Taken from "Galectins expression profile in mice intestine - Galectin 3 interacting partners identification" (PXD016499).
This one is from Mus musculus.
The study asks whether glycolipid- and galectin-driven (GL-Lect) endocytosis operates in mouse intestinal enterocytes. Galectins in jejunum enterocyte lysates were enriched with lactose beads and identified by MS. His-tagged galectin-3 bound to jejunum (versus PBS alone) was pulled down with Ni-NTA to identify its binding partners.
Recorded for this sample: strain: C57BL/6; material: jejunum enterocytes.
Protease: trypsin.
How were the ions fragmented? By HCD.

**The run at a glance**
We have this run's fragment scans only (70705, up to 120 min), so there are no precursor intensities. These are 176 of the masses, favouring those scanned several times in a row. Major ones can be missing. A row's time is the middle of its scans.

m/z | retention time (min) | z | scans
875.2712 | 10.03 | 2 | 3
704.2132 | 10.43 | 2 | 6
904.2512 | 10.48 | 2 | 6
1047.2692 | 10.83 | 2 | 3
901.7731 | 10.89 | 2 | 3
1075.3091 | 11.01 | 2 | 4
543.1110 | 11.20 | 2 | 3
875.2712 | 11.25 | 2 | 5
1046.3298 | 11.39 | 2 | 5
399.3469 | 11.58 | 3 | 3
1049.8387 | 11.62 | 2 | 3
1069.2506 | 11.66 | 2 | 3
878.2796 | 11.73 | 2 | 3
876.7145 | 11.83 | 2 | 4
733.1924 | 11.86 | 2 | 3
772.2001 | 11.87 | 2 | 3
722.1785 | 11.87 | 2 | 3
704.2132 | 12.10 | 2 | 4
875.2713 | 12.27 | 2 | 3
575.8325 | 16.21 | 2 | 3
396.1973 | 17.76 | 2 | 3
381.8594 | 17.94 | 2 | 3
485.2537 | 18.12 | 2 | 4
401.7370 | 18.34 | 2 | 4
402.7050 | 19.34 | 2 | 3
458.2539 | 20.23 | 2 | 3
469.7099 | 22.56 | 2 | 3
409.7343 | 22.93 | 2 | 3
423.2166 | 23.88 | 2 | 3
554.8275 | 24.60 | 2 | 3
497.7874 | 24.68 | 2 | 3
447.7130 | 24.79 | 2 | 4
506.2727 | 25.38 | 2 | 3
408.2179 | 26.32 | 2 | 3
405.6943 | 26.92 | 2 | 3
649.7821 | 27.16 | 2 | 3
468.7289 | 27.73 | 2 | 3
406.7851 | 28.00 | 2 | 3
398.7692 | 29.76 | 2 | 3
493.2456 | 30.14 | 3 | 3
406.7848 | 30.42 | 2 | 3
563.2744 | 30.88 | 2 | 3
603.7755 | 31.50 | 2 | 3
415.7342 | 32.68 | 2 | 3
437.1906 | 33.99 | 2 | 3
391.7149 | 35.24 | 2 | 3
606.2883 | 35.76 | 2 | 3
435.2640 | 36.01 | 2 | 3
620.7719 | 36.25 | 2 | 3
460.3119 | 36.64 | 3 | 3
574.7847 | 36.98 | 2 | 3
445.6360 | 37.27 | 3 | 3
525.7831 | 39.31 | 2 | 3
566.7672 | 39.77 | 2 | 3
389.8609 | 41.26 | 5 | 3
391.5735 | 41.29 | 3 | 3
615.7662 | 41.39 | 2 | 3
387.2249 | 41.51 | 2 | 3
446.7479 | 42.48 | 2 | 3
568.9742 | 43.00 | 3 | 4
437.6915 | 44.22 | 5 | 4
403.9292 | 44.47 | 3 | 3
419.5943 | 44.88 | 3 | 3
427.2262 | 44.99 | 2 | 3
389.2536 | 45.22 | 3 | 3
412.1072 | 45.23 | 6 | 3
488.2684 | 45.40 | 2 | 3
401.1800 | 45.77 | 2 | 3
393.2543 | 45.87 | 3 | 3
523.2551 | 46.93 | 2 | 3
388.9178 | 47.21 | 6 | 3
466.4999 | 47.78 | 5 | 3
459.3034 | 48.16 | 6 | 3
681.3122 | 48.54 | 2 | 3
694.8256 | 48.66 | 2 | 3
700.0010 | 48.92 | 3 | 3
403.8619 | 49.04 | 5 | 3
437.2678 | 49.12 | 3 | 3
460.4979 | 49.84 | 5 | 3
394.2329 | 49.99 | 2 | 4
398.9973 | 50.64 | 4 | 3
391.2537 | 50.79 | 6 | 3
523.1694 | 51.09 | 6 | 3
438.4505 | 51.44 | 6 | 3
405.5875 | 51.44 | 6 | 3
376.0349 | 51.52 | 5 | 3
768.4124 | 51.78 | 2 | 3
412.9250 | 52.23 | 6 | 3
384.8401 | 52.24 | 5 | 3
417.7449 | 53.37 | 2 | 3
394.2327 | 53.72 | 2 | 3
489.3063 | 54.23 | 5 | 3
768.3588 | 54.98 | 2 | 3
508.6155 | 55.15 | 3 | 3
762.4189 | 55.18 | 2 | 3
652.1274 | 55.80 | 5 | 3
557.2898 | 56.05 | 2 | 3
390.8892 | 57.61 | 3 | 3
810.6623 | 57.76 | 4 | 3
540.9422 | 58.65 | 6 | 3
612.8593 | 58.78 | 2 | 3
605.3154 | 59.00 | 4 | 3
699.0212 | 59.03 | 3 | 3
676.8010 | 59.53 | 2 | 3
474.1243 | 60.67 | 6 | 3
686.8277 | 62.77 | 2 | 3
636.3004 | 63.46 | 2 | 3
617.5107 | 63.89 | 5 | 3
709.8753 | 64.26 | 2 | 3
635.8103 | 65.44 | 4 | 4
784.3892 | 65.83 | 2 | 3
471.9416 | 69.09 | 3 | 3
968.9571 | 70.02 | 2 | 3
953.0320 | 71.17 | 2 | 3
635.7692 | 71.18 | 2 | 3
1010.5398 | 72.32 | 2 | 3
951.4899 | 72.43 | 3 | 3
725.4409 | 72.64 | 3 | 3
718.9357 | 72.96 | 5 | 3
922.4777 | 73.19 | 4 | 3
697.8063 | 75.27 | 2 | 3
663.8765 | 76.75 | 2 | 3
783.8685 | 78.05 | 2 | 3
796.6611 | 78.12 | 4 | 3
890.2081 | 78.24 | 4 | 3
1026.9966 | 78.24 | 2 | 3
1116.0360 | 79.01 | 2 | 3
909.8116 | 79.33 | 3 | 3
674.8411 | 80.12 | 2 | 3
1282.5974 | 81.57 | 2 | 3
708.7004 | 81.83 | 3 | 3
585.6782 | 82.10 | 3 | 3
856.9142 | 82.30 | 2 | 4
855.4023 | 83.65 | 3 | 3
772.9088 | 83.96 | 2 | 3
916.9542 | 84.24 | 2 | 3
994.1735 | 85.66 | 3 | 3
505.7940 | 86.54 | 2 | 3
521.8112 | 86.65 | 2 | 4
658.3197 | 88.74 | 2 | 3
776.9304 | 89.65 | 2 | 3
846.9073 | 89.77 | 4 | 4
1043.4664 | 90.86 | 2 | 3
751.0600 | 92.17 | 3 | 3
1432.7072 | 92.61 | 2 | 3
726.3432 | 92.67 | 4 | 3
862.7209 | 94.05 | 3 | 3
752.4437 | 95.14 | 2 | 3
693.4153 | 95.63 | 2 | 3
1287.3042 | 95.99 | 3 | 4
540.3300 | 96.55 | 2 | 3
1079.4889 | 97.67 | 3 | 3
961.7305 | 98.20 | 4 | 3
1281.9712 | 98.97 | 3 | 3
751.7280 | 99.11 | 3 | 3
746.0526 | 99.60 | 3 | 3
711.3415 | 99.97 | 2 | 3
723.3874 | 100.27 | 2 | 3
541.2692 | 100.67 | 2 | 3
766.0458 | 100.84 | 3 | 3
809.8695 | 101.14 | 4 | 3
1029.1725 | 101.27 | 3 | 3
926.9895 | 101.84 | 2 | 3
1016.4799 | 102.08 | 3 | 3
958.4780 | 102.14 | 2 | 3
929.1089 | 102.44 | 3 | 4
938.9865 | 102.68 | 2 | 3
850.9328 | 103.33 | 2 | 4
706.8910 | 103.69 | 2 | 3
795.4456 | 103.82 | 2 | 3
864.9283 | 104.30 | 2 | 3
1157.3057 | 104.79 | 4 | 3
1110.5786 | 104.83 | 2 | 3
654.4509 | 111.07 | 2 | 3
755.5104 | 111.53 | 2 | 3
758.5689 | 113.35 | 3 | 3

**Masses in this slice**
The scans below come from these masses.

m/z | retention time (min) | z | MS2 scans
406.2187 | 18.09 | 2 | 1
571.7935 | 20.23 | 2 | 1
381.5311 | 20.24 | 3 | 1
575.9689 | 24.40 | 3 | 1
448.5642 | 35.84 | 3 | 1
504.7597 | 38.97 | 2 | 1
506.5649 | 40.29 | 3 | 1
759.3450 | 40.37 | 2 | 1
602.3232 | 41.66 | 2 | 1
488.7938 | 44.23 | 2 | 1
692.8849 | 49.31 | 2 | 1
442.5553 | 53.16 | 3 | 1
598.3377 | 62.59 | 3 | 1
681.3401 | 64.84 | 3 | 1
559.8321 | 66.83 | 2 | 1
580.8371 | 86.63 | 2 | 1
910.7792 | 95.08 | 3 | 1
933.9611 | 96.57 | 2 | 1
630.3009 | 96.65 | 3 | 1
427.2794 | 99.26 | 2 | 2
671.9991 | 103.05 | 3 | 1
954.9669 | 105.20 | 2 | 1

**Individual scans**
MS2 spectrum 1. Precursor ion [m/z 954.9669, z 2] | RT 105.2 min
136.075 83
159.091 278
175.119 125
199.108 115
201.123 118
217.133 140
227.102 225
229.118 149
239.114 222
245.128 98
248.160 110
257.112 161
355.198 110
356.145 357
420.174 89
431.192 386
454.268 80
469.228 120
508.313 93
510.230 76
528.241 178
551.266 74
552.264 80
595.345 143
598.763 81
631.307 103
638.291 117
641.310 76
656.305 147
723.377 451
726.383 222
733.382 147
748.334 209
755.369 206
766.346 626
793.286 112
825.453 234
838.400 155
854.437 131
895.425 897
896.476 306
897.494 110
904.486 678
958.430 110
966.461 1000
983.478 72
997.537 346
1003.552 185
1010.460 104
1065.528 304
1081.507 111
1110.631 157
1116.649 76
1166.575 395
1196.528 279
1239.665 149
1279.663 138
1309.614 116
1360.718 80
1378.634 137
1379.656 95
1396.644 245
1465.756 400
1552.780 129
Matches:
1. [+42.0106]-DVYEDELVPVFETVGR 0.35
Ion assignments: y8 904.49; y9 1003.55; b2 257.11; a2 229.12; y1 175.12; b6 793.29; b3 420.17; immonium Y 136.08; y12 1360.72; y10 1116.65

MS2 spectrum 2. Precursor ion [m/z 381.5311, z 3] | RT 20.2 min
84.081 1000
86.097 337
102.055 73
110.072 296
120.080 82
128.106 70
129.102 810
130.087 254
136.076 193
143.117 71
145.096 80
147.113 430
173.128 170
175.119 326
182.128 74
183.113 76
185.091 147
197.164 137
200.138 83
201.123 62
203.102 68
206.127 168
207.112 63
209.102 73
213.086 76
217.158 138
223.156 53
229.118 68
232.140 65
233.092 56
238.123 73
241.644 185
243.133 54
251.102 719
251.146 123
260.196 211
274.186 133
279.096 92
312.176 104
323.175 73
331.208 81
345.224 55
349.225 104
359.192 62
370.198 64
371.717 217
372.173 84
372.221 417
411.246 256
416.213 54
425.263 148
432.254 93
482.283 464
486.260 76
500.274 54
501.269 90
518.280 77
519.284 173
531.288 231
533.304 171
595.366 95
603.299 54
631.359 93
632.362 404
Matches:
1. SLREPGSGPDK 0.90
Ion assignments: immonium K-NH3 84.08; y1-H2O 129.10; y1 147.11; immonium L/I 86.10; y1-NH3 130.09; a2 173.13; b2-H2O 183.11; immonium E 102.06; b2 201.12; y3 359.19; y4 416.21

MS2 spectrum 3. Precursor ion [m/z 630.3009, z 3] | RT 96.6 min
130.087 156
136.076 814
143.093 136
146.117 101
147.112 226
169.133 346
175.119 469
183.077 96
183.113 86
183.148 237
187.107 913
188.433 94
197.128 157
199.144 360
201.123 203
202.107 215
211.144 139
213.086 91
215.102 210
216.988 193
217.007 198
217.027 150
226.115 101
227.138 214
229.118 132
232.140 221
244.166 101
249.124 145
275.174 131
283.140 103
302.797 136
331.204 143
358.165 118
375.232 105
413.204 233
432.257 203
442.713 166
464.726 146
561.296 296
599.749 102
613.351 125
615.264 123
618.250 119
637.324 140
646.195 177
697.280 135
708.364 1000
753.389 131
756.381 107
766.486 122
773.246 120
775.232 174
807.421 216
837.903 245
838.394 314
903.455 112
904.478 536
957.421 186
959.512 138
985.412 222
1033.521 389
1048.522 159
Matches:
1. DVYEDELVPVFETVGR with a sodium ion in place of a proton (+21.982 Da); the site is not settled 0.90
Ion assignments: y6 708.36; a2 187.11; immonium Y 136.08; y8 904.48; y1 175.12; VP-CO internal 169.13; y5 561.30; y14++ 837.90; b8 985.41; y2 232.14; y7 807.42; b2 215.10; y4 432.26; TV internal 201.12; VP internal 197.13; y3 331.20; b6 773.25; y13++ 756.38; TV-H2O internal 183.11

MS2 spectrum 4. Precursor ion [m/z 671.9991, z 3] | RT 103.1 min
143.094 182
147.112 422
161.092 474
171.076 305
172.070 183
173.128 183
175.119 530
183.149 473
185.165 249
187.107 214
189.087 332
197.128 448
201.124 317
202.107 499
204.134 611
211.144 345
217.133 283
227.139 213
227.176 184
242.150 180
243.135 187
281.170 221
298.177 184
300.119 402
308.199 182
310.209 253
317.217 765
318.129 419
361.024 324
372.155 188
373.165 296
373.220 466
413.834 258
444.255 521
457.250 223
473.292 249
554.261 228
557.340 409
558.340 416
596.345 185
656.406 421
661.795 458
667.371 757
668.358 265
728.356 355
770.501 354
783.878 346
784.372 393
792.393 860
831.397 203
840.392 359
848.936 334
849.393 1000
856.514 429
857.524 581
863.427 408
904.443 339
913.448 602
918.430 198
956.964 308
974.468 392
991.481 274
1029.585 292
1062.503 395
Matches:
1. TSEIQGANQLLELFDLGK + a calcium ion in place of two protons (+37.947 Da) (site open) 0.40
Ion assignments: y14++ 792.39; y3 317.22; y2 204.13; y16++ 913.45; a2 161.09; y1 147.11; b3 318.13; b3-H2O 300.12; y13++ 728.36; y14-NH3++ 783.88; y16-H2O++ 904.44; y15++ 848.94; b2 189.09; y17++ 956.96; b2-H2O 171.08; y2-NH3 187.11

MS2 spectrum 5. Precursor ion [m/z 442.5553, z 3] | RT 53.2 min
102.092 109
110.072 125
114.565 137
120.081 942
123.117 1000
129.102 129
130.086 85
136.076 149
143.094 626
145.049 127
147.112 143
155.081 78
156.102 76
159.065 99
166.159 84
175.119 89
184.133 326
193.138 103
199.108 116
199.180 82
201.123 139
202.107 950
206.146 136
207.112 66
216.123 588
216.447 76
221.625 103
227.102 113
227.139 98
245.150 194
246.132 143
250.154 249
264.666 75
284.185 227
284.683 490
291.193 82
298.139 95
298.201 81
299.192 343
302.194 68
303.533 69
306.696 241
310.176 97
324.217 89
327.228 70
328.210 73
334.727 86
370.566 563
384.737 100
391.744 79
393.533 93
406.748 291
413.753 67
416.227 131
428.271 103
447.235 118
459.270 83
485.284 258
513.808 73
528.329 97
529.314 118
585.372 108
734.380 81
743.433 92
Matches:
1. FPEAFSSIHYK 0.90
Ion assignments: immonium F 120.08; immonium Y 136.08; y1 147.11; y1-H2O 129.10; immonium H 110.07; y3 447.24; y2 310.18; y10+++ 393.53; y1-NH3 130.09; y6 734.38

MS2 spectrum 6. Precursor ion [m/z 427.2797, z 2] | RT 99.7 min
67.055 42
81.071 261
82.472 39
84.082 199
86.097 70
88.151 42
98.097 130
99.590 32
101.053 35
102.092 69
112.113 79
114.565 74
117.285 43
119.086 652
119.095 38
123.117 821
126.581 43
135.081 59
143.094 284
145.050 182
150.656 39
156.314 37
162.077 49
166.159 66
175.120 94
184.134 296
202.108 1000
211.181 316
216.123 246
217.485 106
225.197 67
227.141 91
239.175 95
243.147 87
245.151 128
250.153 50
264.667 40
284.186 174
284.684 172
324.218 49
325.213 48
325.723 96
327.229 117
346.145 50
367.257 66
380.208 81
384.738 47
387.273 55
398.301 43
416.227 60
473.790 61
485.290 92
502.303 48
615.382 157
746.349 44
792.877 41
Matches: none found

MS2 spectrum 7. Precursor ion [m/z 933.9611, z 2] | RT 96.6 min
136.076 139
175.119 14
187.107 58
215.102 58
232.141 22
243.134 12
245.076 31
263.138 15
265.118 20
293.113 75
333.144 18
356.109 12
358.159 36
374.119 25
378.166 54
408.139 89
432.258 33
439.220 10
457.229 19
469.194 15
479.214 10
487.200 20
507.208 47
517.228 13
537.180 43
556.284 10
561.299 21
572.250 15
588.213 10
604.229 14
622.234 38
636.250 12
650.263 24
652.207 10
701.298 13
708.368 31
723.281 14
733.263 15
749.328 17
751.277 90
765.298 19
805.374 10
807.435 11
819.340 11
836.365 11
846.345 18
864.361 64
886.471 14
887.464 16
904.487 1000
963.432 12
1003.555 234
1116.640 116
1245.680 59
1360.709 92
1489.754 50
Relative to scan 3, the neutral mass is about 21.97 Da lighter. Recurring here: scan 3's b2, y1, y2, y4, y5, y6, y7 and y8. Moved by the same mass: scan 3's b6 to 751.28, b8 to 963.43.
Matches:
1. DVYEDELVPVFETVGR 0.99
Ion assignments: y8 904.49; y9 1003.56; immonium Y 136.08; y10 1116.64; y12 1360.71; b6 751.28; YED internal 408.14; YE internal 293.11; b7 864.36; y11 1245.68; a2 187.11; b2 215.10; b3 378.17; y13 1489.75; b4 507.21; YEDE internal 537.18; b5 622.23; DEL internal 358.16; y4 432.26; y6 708.37; ED internal 245.08; EDE internal 374.12; y2 232.14; y5 561.30; EDEL internal 487.20; YE-CO internal 265.12; DELV internal 457.23; b7-H2O 846.35; y8-NH3 887.46; b6-H2O 733.26; VY internal 263.14; y8-H2O 886.47; b5-H2O 604.23; a6 723.28; y1 175.12; EL internal 243.13; b8 963.43; EDE-H2O internal 356.11; a7 836.37; y7 807.44; a4 479.21

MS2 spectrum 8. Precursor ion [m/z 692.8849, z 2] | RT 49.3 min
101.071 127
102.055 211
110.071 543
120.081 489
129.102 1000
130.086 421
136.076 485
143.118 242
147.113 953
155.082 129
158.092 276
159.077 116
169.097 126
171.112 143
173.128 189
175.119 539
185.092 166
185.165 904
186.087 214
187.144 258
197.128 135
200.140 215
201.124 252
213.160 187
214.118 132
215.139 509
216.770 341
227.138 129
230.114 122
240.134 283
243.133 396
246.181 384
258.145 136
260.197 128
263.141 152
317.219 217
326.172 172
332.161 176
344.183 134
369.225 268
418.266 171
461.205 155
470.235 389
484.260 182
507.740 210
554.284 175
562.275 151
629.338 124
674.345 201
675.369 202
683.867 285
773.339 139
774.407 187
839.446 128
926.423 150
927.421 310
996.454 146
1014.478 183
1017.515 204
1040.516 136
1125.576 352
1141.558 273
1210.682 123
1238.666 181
Matches:
1. [+26.0157]-ISVREPMQTGIK 0.70
Ion assignments: y1-H2O 129.10; y1 147.11; y1-NH3 130.09; b10 1125.58; y3 317.22; immonium E 102.06; y7 774.41; b8++ 484.26; b11 1238.67; b10-H2O++ 554.28; y4 418.27; b2 227.14; y2 260.20; b7 839.45; immonium Q 101.07

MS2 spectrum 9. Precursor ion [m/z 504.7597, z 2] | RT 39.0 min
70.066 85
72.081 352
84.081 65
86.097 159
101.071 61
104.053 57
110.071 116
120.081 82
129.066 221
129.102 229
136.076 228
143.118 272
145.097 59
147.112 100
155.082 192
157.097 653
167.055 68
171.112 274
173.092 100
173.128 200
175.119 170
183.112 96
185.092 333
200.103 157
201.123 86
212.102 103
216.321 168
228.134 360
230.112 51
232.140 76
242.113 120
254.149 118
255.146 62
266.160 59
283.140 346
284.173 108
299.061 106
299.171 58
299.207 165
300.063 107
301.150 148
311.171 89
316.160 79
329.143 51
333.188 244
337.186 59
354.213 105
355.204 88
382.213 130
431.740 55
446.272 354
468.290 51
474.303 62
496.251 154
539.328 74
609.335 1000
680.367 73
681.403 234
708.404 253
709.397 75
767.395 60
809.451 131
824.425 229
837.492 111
Matches:
1. [+26.0157]-SAGSALYASR 0.85
Ion assignments: y5 609.34; a2 157.10; b2 185.09; y3 333.19; y8 824.43; immonium Y 136.08; y1 175.12; immonium L/I 86.10; y4 496.25; a4 301.15; b3 242.11; y3-NH3 316.16; y6 680.37; b4 329.14

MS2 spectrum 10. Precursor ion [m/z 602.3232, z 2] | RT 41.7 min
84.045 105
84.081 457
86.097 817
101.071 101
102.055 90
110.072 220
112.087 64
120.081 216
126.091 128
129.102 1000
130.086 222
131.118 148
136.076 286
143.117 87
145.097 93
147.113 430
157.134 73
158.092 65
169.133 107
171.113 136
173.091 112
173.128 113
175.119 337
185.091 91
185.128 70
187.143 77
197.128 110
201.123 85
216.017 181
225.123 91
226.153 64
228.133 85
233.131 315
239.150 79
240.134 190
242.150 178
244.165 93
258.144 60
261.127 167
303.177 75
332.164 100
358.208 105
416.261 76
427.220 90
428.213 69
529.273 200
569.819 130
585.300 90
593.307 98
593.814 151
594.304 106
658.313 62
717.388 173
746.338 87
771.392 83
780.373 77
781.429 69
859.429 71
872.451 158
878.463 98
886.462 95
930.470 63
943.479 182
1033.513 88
Matches:
1. [+42.0106]-KFAELQSPNK 0.85
Ion assignments: y1-H2O 129.10; immonium L/I 86.10; immonium K-NH3 84.08; y1 147.11; y1-NH3 130.09; immonium F 120.08; b9++ 529.27; b8 943.48; parent-NH3++ 593.81; b1 171.11; y3 358.21; immonium E-H2O 84.05; immonium Q 101.07; parent-H2O++ 593.31; y8 886.46; immonium E 102.06; y9 1033.51; a1 143.12; y4-NH3 428.21

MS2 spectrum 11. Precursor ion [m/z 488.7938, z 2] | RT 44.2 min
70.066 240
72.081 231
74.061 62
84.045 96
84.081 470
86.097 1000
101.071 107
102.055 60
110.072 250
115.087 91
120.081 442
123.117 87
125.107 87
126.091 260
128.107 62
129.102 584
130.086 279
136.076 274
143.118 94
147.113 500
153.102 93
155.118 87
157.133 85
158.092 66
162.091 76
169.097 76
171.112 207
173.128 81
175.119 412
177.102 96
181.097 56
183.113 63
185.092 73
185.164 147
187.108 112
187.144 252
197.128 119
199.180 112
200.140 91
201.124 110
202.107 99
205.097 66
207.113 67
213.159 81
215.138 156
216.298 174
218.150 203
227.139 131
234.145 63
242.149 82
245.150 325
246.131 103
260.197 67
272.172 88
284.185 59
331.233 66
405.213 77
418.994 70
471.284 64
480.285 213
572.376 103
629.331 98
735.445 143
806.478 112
Matches:
1. [+42.0106]-KAYGLALAK 0.90
Ion assignments: immonium L/I 86.10; y1-H2O 129.10; y1 147.11; immonium K-NH3 84.08; y1-NH3 130.09; immonium Y 136.08; parent-NH3++ 480.29; b1 171.11; y2 218.15; y7 735.45; y8 806.48; y2-NH3 201.12; y6 572.38; b6-NH3 629.33; a1 143.12; y2-H2O 200.14; b2 242.15; b3 405.21; y3 331.23

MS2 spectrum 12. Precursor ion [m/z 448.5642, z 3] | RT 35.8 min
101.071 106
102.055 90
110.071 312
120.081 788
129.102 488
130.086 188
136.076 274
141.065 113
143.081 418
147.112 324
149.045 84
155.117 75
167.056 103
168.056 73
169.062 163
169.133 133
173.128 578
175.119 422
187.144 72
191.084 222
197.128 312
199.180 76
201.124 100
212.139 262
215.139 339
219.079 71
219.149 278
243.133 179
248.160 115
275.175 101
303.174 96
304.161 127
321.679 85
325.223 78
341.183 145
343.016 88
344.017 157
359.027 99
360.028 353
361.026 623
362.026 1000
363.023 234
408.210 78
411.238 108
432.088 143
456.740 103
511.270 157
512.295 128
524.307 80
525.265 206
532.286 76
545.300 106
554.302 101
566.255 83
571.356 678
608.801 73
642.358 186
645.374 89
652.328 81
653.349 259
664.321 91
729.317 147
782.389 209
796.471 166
Matches:
1. SMETHIIHTFK 0.90
Ion assignments: immonium F 120.08; y1-H2O 129.10; y1 147.11; immonium H 110.07; a2 191.08; y1-NH3 130.09; y9-H2O++ 554.30; immonium E 102.06; y5 645.37; y4 532.29; b2 219.08

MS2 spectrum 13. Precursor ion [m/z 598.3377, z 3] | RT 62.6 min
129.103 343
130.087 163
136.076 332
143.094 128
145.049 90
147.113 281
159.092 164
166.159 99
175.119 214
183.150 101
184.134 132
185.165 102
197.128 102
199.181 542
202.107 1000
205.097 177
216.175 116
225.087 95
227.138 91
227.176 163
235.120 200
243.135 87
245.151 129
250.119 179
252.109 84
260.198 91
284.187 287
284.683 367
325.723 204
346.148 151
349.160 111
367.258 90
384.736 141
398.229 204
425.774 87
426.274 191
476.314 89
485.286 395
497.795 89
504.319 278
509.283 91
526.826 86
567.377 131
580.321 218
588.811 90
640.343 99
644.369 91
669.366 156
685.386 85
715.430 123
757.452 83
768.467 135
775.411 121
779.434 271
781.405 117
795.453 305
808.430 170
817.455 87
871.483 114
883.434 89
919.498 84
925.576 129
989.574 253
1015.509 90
Matches:
1. LLQTPHNPISLAM[+15.9949]TLK 0.90
Ion assignments: a2 199.18; y1-H2O 129.10; y1 147.11; y7 779.43; y9 989.57; b2 227.18; y1-NH3 130.09; y12++ 669.37; y9-CH4SO 925.58; y14-NH3++ 775.41; y2 260.20

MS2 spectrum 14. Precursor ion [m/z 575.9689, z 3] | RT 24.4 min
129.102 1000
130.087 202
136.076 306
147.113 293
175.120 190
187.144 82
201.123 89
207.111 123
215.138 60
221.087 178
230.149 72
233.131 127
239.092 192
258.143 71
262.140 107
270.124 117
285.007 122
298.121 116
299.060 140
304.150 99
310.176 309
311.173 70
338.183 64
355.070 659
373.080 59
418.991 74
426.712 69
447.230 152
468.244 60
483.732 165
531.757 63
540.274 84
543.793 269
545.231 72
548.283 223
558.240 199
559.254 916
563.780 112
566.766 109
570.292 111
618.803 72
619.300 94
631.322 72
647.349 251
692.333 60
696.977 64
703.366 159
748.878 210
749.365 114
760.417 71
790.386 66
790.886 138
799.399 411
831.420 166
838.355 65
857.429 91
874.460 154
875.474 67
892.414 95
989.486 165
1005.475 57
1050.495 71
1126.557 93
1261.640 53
Matches:
1. KTLEQHDNIVTHYK 0.99
Ion assignments: y1-H2O 129.10; y13++ 799.40; y2 310.18; immonium Y 136.08; y1 147.11; y5 647.35; y4 548.28; y12++ 748.88; y1-NH3 130.09; y8 989.49; b8++ 483.73; y3 447.23; y13-NH3++ 790.89; y9++ 563.78; parent-NH3+++ 570.29; y10-NH3++ 619.30; y9 1126.56; b9++ 540.27; b11-H2O++ 631.32; b2 230.15; y10-H2O++ 618.80; b7++ 426.71; b13++ 790.39; VTH internal 338.18; b9-NH3++ 531.76; y11++ 692.33; b11-H2O 1261.64

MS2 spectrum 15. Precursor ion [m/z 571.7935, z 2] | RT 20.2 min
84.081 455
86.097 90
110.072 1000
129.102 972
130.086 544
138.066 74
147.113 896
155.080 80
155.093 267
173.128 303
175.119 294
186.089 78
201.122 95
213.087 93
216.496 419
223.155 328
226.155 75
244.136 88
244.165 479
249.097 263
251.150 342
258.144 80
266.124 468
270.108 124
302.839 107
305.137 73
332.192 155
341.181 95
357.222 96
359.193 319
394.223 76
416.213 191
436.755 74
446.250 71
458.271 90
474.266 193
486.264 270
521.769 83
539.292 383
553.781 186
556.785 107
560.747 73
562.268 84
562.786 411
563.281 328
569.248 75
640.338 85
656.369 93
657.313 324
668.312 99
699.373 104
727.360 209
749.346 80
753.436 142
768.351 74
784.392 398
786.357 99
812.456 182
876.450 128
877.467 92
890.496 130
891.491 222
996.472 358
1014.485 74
The same neutral mass as scan 2, at another charge and at about the same time. Recurring here: scan 2's b2, y1, y3 and y4.
Matches:
1. SLREPGSGPDK 0.99
Ion assignments: y1-H2O 129.10; y1 147.11; y1-NH3 130.09; immonium K-NH3 84.08; parent-H2O++ 562.79; b8 784.39; b10 996.47; parent-NH3++ 563.28; y7 657.31; y3 359.19; a2 173.13; b4 486.26; b7 727.36; y4 416.21; GPD internal 270.11; a7 699.37; y8 786.36; b3 357.22; b2 201.12; y3-H2O 341.18; immonium L/I 86.10; a4 458.27; b6 640.34; y8-H2O 768.35

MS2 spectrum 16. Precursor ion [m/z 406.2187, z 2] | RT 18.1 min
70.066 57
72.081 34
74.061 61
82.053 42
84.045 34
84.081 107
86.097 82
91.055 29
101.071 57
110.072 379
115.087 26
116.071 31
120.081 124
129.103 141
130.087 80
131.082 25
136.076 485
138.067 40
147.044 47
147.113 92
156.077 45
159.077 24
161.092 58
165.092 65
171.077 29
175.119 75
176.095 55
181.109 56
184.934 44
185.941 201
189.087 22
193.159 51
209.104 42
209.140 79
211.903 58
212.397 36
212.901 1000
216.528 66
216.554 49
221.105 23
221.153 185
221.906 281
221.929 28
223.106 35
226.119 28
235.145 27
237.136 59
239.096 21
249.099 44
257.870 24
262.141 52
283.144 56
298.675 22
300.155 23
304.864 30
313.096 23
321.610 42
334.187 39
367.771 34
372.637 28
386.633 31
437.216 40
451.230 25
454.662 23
Matches:
1. HVEAIDK 0.90
Ion assignments: immonium H 110.07; y1-H2O 129.10; immonium K-NH3 84.08; y1 147.11; immonium L/I 86.10; y1-NH3 130.09; a2 209.14; b2 237.14; y2 262.14; b4 437.22; immonium E-H2O 84.05; immonium V 72.08

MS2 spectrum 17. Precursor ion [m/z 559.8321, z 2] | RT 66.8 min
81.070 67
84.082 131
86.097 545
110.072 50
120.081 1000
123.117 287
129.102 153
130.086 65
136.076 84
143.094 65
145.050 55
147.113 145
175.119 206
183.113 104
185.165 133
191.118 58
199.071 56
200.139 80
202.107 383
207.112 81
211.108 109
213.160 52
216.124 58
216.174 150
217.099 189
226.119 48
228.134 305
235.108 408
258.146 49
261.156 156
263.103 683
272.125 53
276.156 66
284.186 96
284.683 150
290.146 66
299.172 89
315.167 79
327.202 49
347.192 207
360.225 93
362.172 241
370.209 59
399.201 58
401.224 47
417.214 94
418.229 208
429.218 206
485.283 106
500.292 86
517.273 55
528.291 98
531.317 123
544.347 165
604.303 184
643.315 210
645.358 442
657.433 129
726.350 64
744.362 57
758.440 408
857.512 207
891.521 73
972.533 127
Matches:
1. LNSFIALVNK 0.99
Ion assignments: immonium F 120.08; immonium L/I 86.10; b2 228.13; y5 544.35; y2 261.16; y1-H2O 129.10; y1 147.11; immonium K-NH3 84.08; y6 657.43; b2-NH3 211.11; y3 360.23; a2 200.14; b3 315.17; y8 891.52; y1-NH3 130.09; LVN internal 327.20
Likely also present: FDVINLAAEK (2+), giving b2 263.10; y2 276.16; y3 347.19; b3 362.17; y4 418.23; y5 531.32; y6 645.36; y7 758.44; y8 857.51; y9 972.53

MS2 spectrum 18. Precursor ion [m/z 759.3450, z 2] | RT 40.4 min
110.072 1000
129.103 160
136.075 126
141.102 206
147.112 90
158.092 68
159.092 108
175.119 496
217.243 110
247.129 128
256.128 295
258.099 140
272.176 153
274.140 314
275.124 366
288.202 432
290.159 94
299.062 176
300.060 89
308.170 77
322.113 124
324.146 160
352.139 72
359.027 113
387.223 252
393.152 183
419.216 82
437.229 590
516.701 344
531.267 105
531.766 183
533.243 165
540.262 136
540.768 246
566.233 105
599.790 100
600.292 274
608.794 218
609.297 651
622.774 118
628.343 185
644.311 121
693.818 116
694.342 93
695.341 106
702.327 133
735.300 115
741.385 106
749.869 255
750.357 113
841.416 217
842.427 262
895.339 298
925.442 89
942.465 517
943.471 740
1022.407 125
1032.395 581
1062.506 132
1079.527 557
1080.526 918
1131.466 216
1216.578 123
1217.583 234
Matches:
1. SSVLVHC[+57.0215]SDGWDR 0.99
Ion assignments: immonium H 110.07; y8 1032.40; y1 175.12; y8++ 516.70; b3 274.14; y7 895.34; b3-H2O 256.13; b4 387.22; y9 1131.47; y4 533.24; y10++ 622.77; y6 735.30; immonium W 159.09; y9++ 566.23; y1-NH3 158.09

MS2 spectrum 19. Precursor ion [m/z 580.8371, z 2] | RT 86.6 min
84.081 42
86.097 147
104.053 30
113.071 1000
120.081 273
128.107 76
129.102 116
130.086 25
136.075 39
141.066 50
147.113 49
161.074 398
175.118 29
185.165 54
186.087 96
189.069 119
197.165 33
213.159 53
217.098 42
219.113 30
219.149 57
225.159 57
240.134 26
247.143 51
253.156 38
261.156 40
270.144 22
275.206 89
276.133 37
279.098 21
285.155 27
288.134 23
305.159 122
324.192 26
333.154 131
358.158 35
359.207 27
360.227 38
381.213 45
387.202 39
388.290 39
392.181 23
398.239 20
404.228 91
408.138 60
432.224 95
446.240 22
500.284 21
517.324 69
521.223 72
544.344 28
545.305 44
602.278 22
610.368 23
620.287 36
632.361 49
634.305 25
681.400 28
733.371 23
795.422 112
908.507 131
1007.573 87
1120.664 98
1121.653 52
Matches:
1. [+42.0106]-LNSFIALVNK 0.40
Ion assignments: immonium F 120.08; immonium L/I 86.10; y1-H2O 129.10; a1 128.11; y1 147.11; immonium K-NH3 84.08; y2 261.16; y3 360.23; y5 544.34; y1-NH3 130.09; b2 270.14

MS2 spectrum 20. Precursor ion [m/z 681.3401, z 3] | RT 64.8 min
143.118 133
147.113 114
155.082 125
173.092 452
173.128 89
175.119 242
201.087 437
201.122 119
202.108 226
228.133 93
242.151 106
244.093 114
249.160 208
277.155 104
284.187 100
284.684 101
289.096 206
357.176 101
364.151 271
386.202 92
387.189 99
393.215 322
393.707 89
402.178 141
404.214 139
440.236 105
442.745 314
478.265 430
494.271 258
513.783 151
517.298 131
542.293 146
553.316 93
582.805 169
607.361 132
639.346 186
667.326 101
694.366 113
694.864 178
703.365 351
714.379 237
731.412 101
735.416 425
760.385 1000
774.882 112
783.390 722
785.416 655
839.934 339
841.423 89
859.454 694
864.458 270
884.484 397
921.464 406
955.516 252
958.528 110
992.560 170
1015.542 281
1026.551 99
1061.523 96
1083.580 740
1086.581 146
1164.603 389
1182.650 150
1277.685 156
Matches:
1. AEYLC[+57.0215]QIGDKEGALTAFR 0.99
Ion assignments: y14++ 783.39; a2 173.09; b2 201.09; y7 735.42; y16++ 921.46; y11 1164.60; y15++ 839.93; b3 364.15; y8 864.46; y4 494.27; y1 175.12; y12++ 639.35; y13-NH3++ 694.86; y9 992.56; y11++ 582.81; y12 1277.69; LC[+57.0215]Q internal 402.18; y5 607.36; y13-H2O++ 694.37; GAL internal 242.15; KEGA internal 386.20
Likely also present: RLSVEEAVAAGVVGGEIQEK (3+), giving y1 147.11; y3 404.21; y4 517.30; y6 703.37; b6 714.38; y7 760.39; b7 785.42; y8 859.45; b8 884.48; b9 955.52; y9 958.53; y10 1015.54; b11 1083.58; y11 1086.58; b12 1182.65

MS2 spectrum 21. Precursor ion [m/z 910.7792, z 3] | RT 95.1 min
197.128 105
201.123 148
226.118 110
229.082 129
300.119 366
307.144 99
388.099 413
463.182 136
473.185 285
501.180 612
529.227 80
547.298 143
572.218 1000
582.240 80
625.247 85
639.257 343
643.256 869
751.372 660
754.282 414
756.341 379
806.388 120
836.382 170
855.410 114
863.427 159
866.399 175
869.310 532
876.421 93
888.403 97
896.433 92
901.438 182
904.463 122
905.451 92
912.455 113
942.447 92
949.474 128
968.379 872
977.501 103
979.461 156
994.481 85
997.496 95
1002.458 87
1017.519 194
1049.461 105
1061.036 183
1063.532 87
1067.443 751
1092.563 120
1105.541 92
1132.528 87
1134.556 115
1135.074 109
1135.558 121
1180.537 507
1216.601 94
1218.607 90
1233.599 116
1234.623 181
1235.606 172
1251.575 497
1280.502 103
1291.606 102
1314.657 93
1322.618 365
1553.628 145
Matches:
1. [+42.0106]-ADAYFSPIHSQLEHLLDPSSFTGR 0.40
Ion assignments: y7 751.37; b3 300.12; y18++ 1017.52; y19++ 1061.04; y8 866.40; b4 463.18; b2 229.08; y10 1092.56; y16++ 912.46; b15++ 876.42

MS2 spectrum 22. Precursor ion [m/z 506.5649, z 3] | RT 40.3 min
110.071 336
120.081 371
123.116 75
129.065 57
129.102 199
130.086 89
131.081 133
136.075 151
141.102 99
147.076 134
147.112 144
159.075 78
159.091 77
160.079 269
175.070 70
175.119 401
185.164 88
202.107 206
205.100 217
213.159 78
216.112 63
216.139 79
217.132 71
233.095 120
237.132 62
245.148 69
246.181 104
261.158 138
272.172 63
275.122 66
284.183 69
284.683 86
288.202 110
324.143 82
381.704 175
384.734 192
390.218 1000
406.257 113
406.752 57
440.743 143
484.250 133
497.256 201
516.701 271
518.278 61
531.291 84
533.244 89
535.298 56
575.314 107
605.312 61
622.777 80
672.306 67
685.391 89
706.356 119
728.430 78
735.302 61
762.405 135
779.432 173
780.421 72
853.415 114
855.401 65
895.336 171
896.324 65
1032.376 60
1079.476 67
The same neutral mass as scan 18, at another charge and at about the same time. The peaks in common include that scan's y1, y4, y6, y7, y8, y8++ and y10++.
Matches:
1. SSVLVHC[+57.0215]SDGWDR 0.99
Ion assignments: y1 175.12; immonium H 110.07; y8++ 516.70; y7 895.34; a2 147.08; y4 533.24; y10++ 622.78; immonium W 159.09; b2 175.07; y11++ 672.31; y6 735.30; y8 1032.38

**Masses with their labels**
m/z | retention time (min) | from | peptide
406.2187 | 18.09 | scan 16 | HVEAIDK
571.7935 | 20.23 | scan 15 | SLREPGSGPDK
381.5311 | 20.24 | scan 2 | SLREPGSGPDK
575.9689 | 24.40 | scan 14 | KTLEQHDNIVTHYK
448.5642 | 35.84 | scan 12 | SMETHIIHTFK
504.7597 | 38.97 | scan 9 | [+26.0157]-SAGSALYASR
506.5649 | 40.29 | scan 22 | SSVLVHC[+57.0215]SDGWDR
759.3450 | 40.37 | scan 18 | SSVLVHC[+57.0215]SDGWDR
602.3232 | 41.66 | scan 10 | [+42.0106]-KFAELQSPNK
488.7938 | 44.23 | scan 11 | [+42.0106]-KAYGLALAK
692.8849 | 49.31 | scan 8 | [+26.0157]-ISVREPMQTGIK (uncertain)
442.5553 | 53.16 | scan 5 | FPEAFSSIHYK
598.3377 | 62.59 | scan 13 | LLQTPHNPISLAM[+15.9949]TLK
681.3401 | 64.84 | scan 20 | AEYLC[+57.0215]QIGDKEGALTAFR
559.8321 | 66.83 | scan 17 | LNSFIALVNK
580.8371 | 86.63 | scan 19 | [+42.0106]-LNSFIALVNK (only a guess)
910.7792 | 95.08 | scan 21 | [+42.0106]-ADAYFSPIHSQLEHLLDPSSFTGR (only a guess)
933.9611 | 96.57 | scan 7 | DVYEDELVPVFETVGR
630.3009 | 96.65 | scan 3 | DVYEDELVPVFETVGR, carrying a sodium ion in place of a proton (+21.982 Da) at an undetermined site
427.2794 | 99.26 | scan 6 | unlabelled
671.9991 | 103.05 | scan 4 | TSEIQGANQLLELFDLGK with a calcium ion in place of two protons (+37.947 Da); the site is not settled (only a guess)
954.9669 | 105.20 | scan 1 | [+42.0106]-DVYEDELVPVFETVGR (only a guess)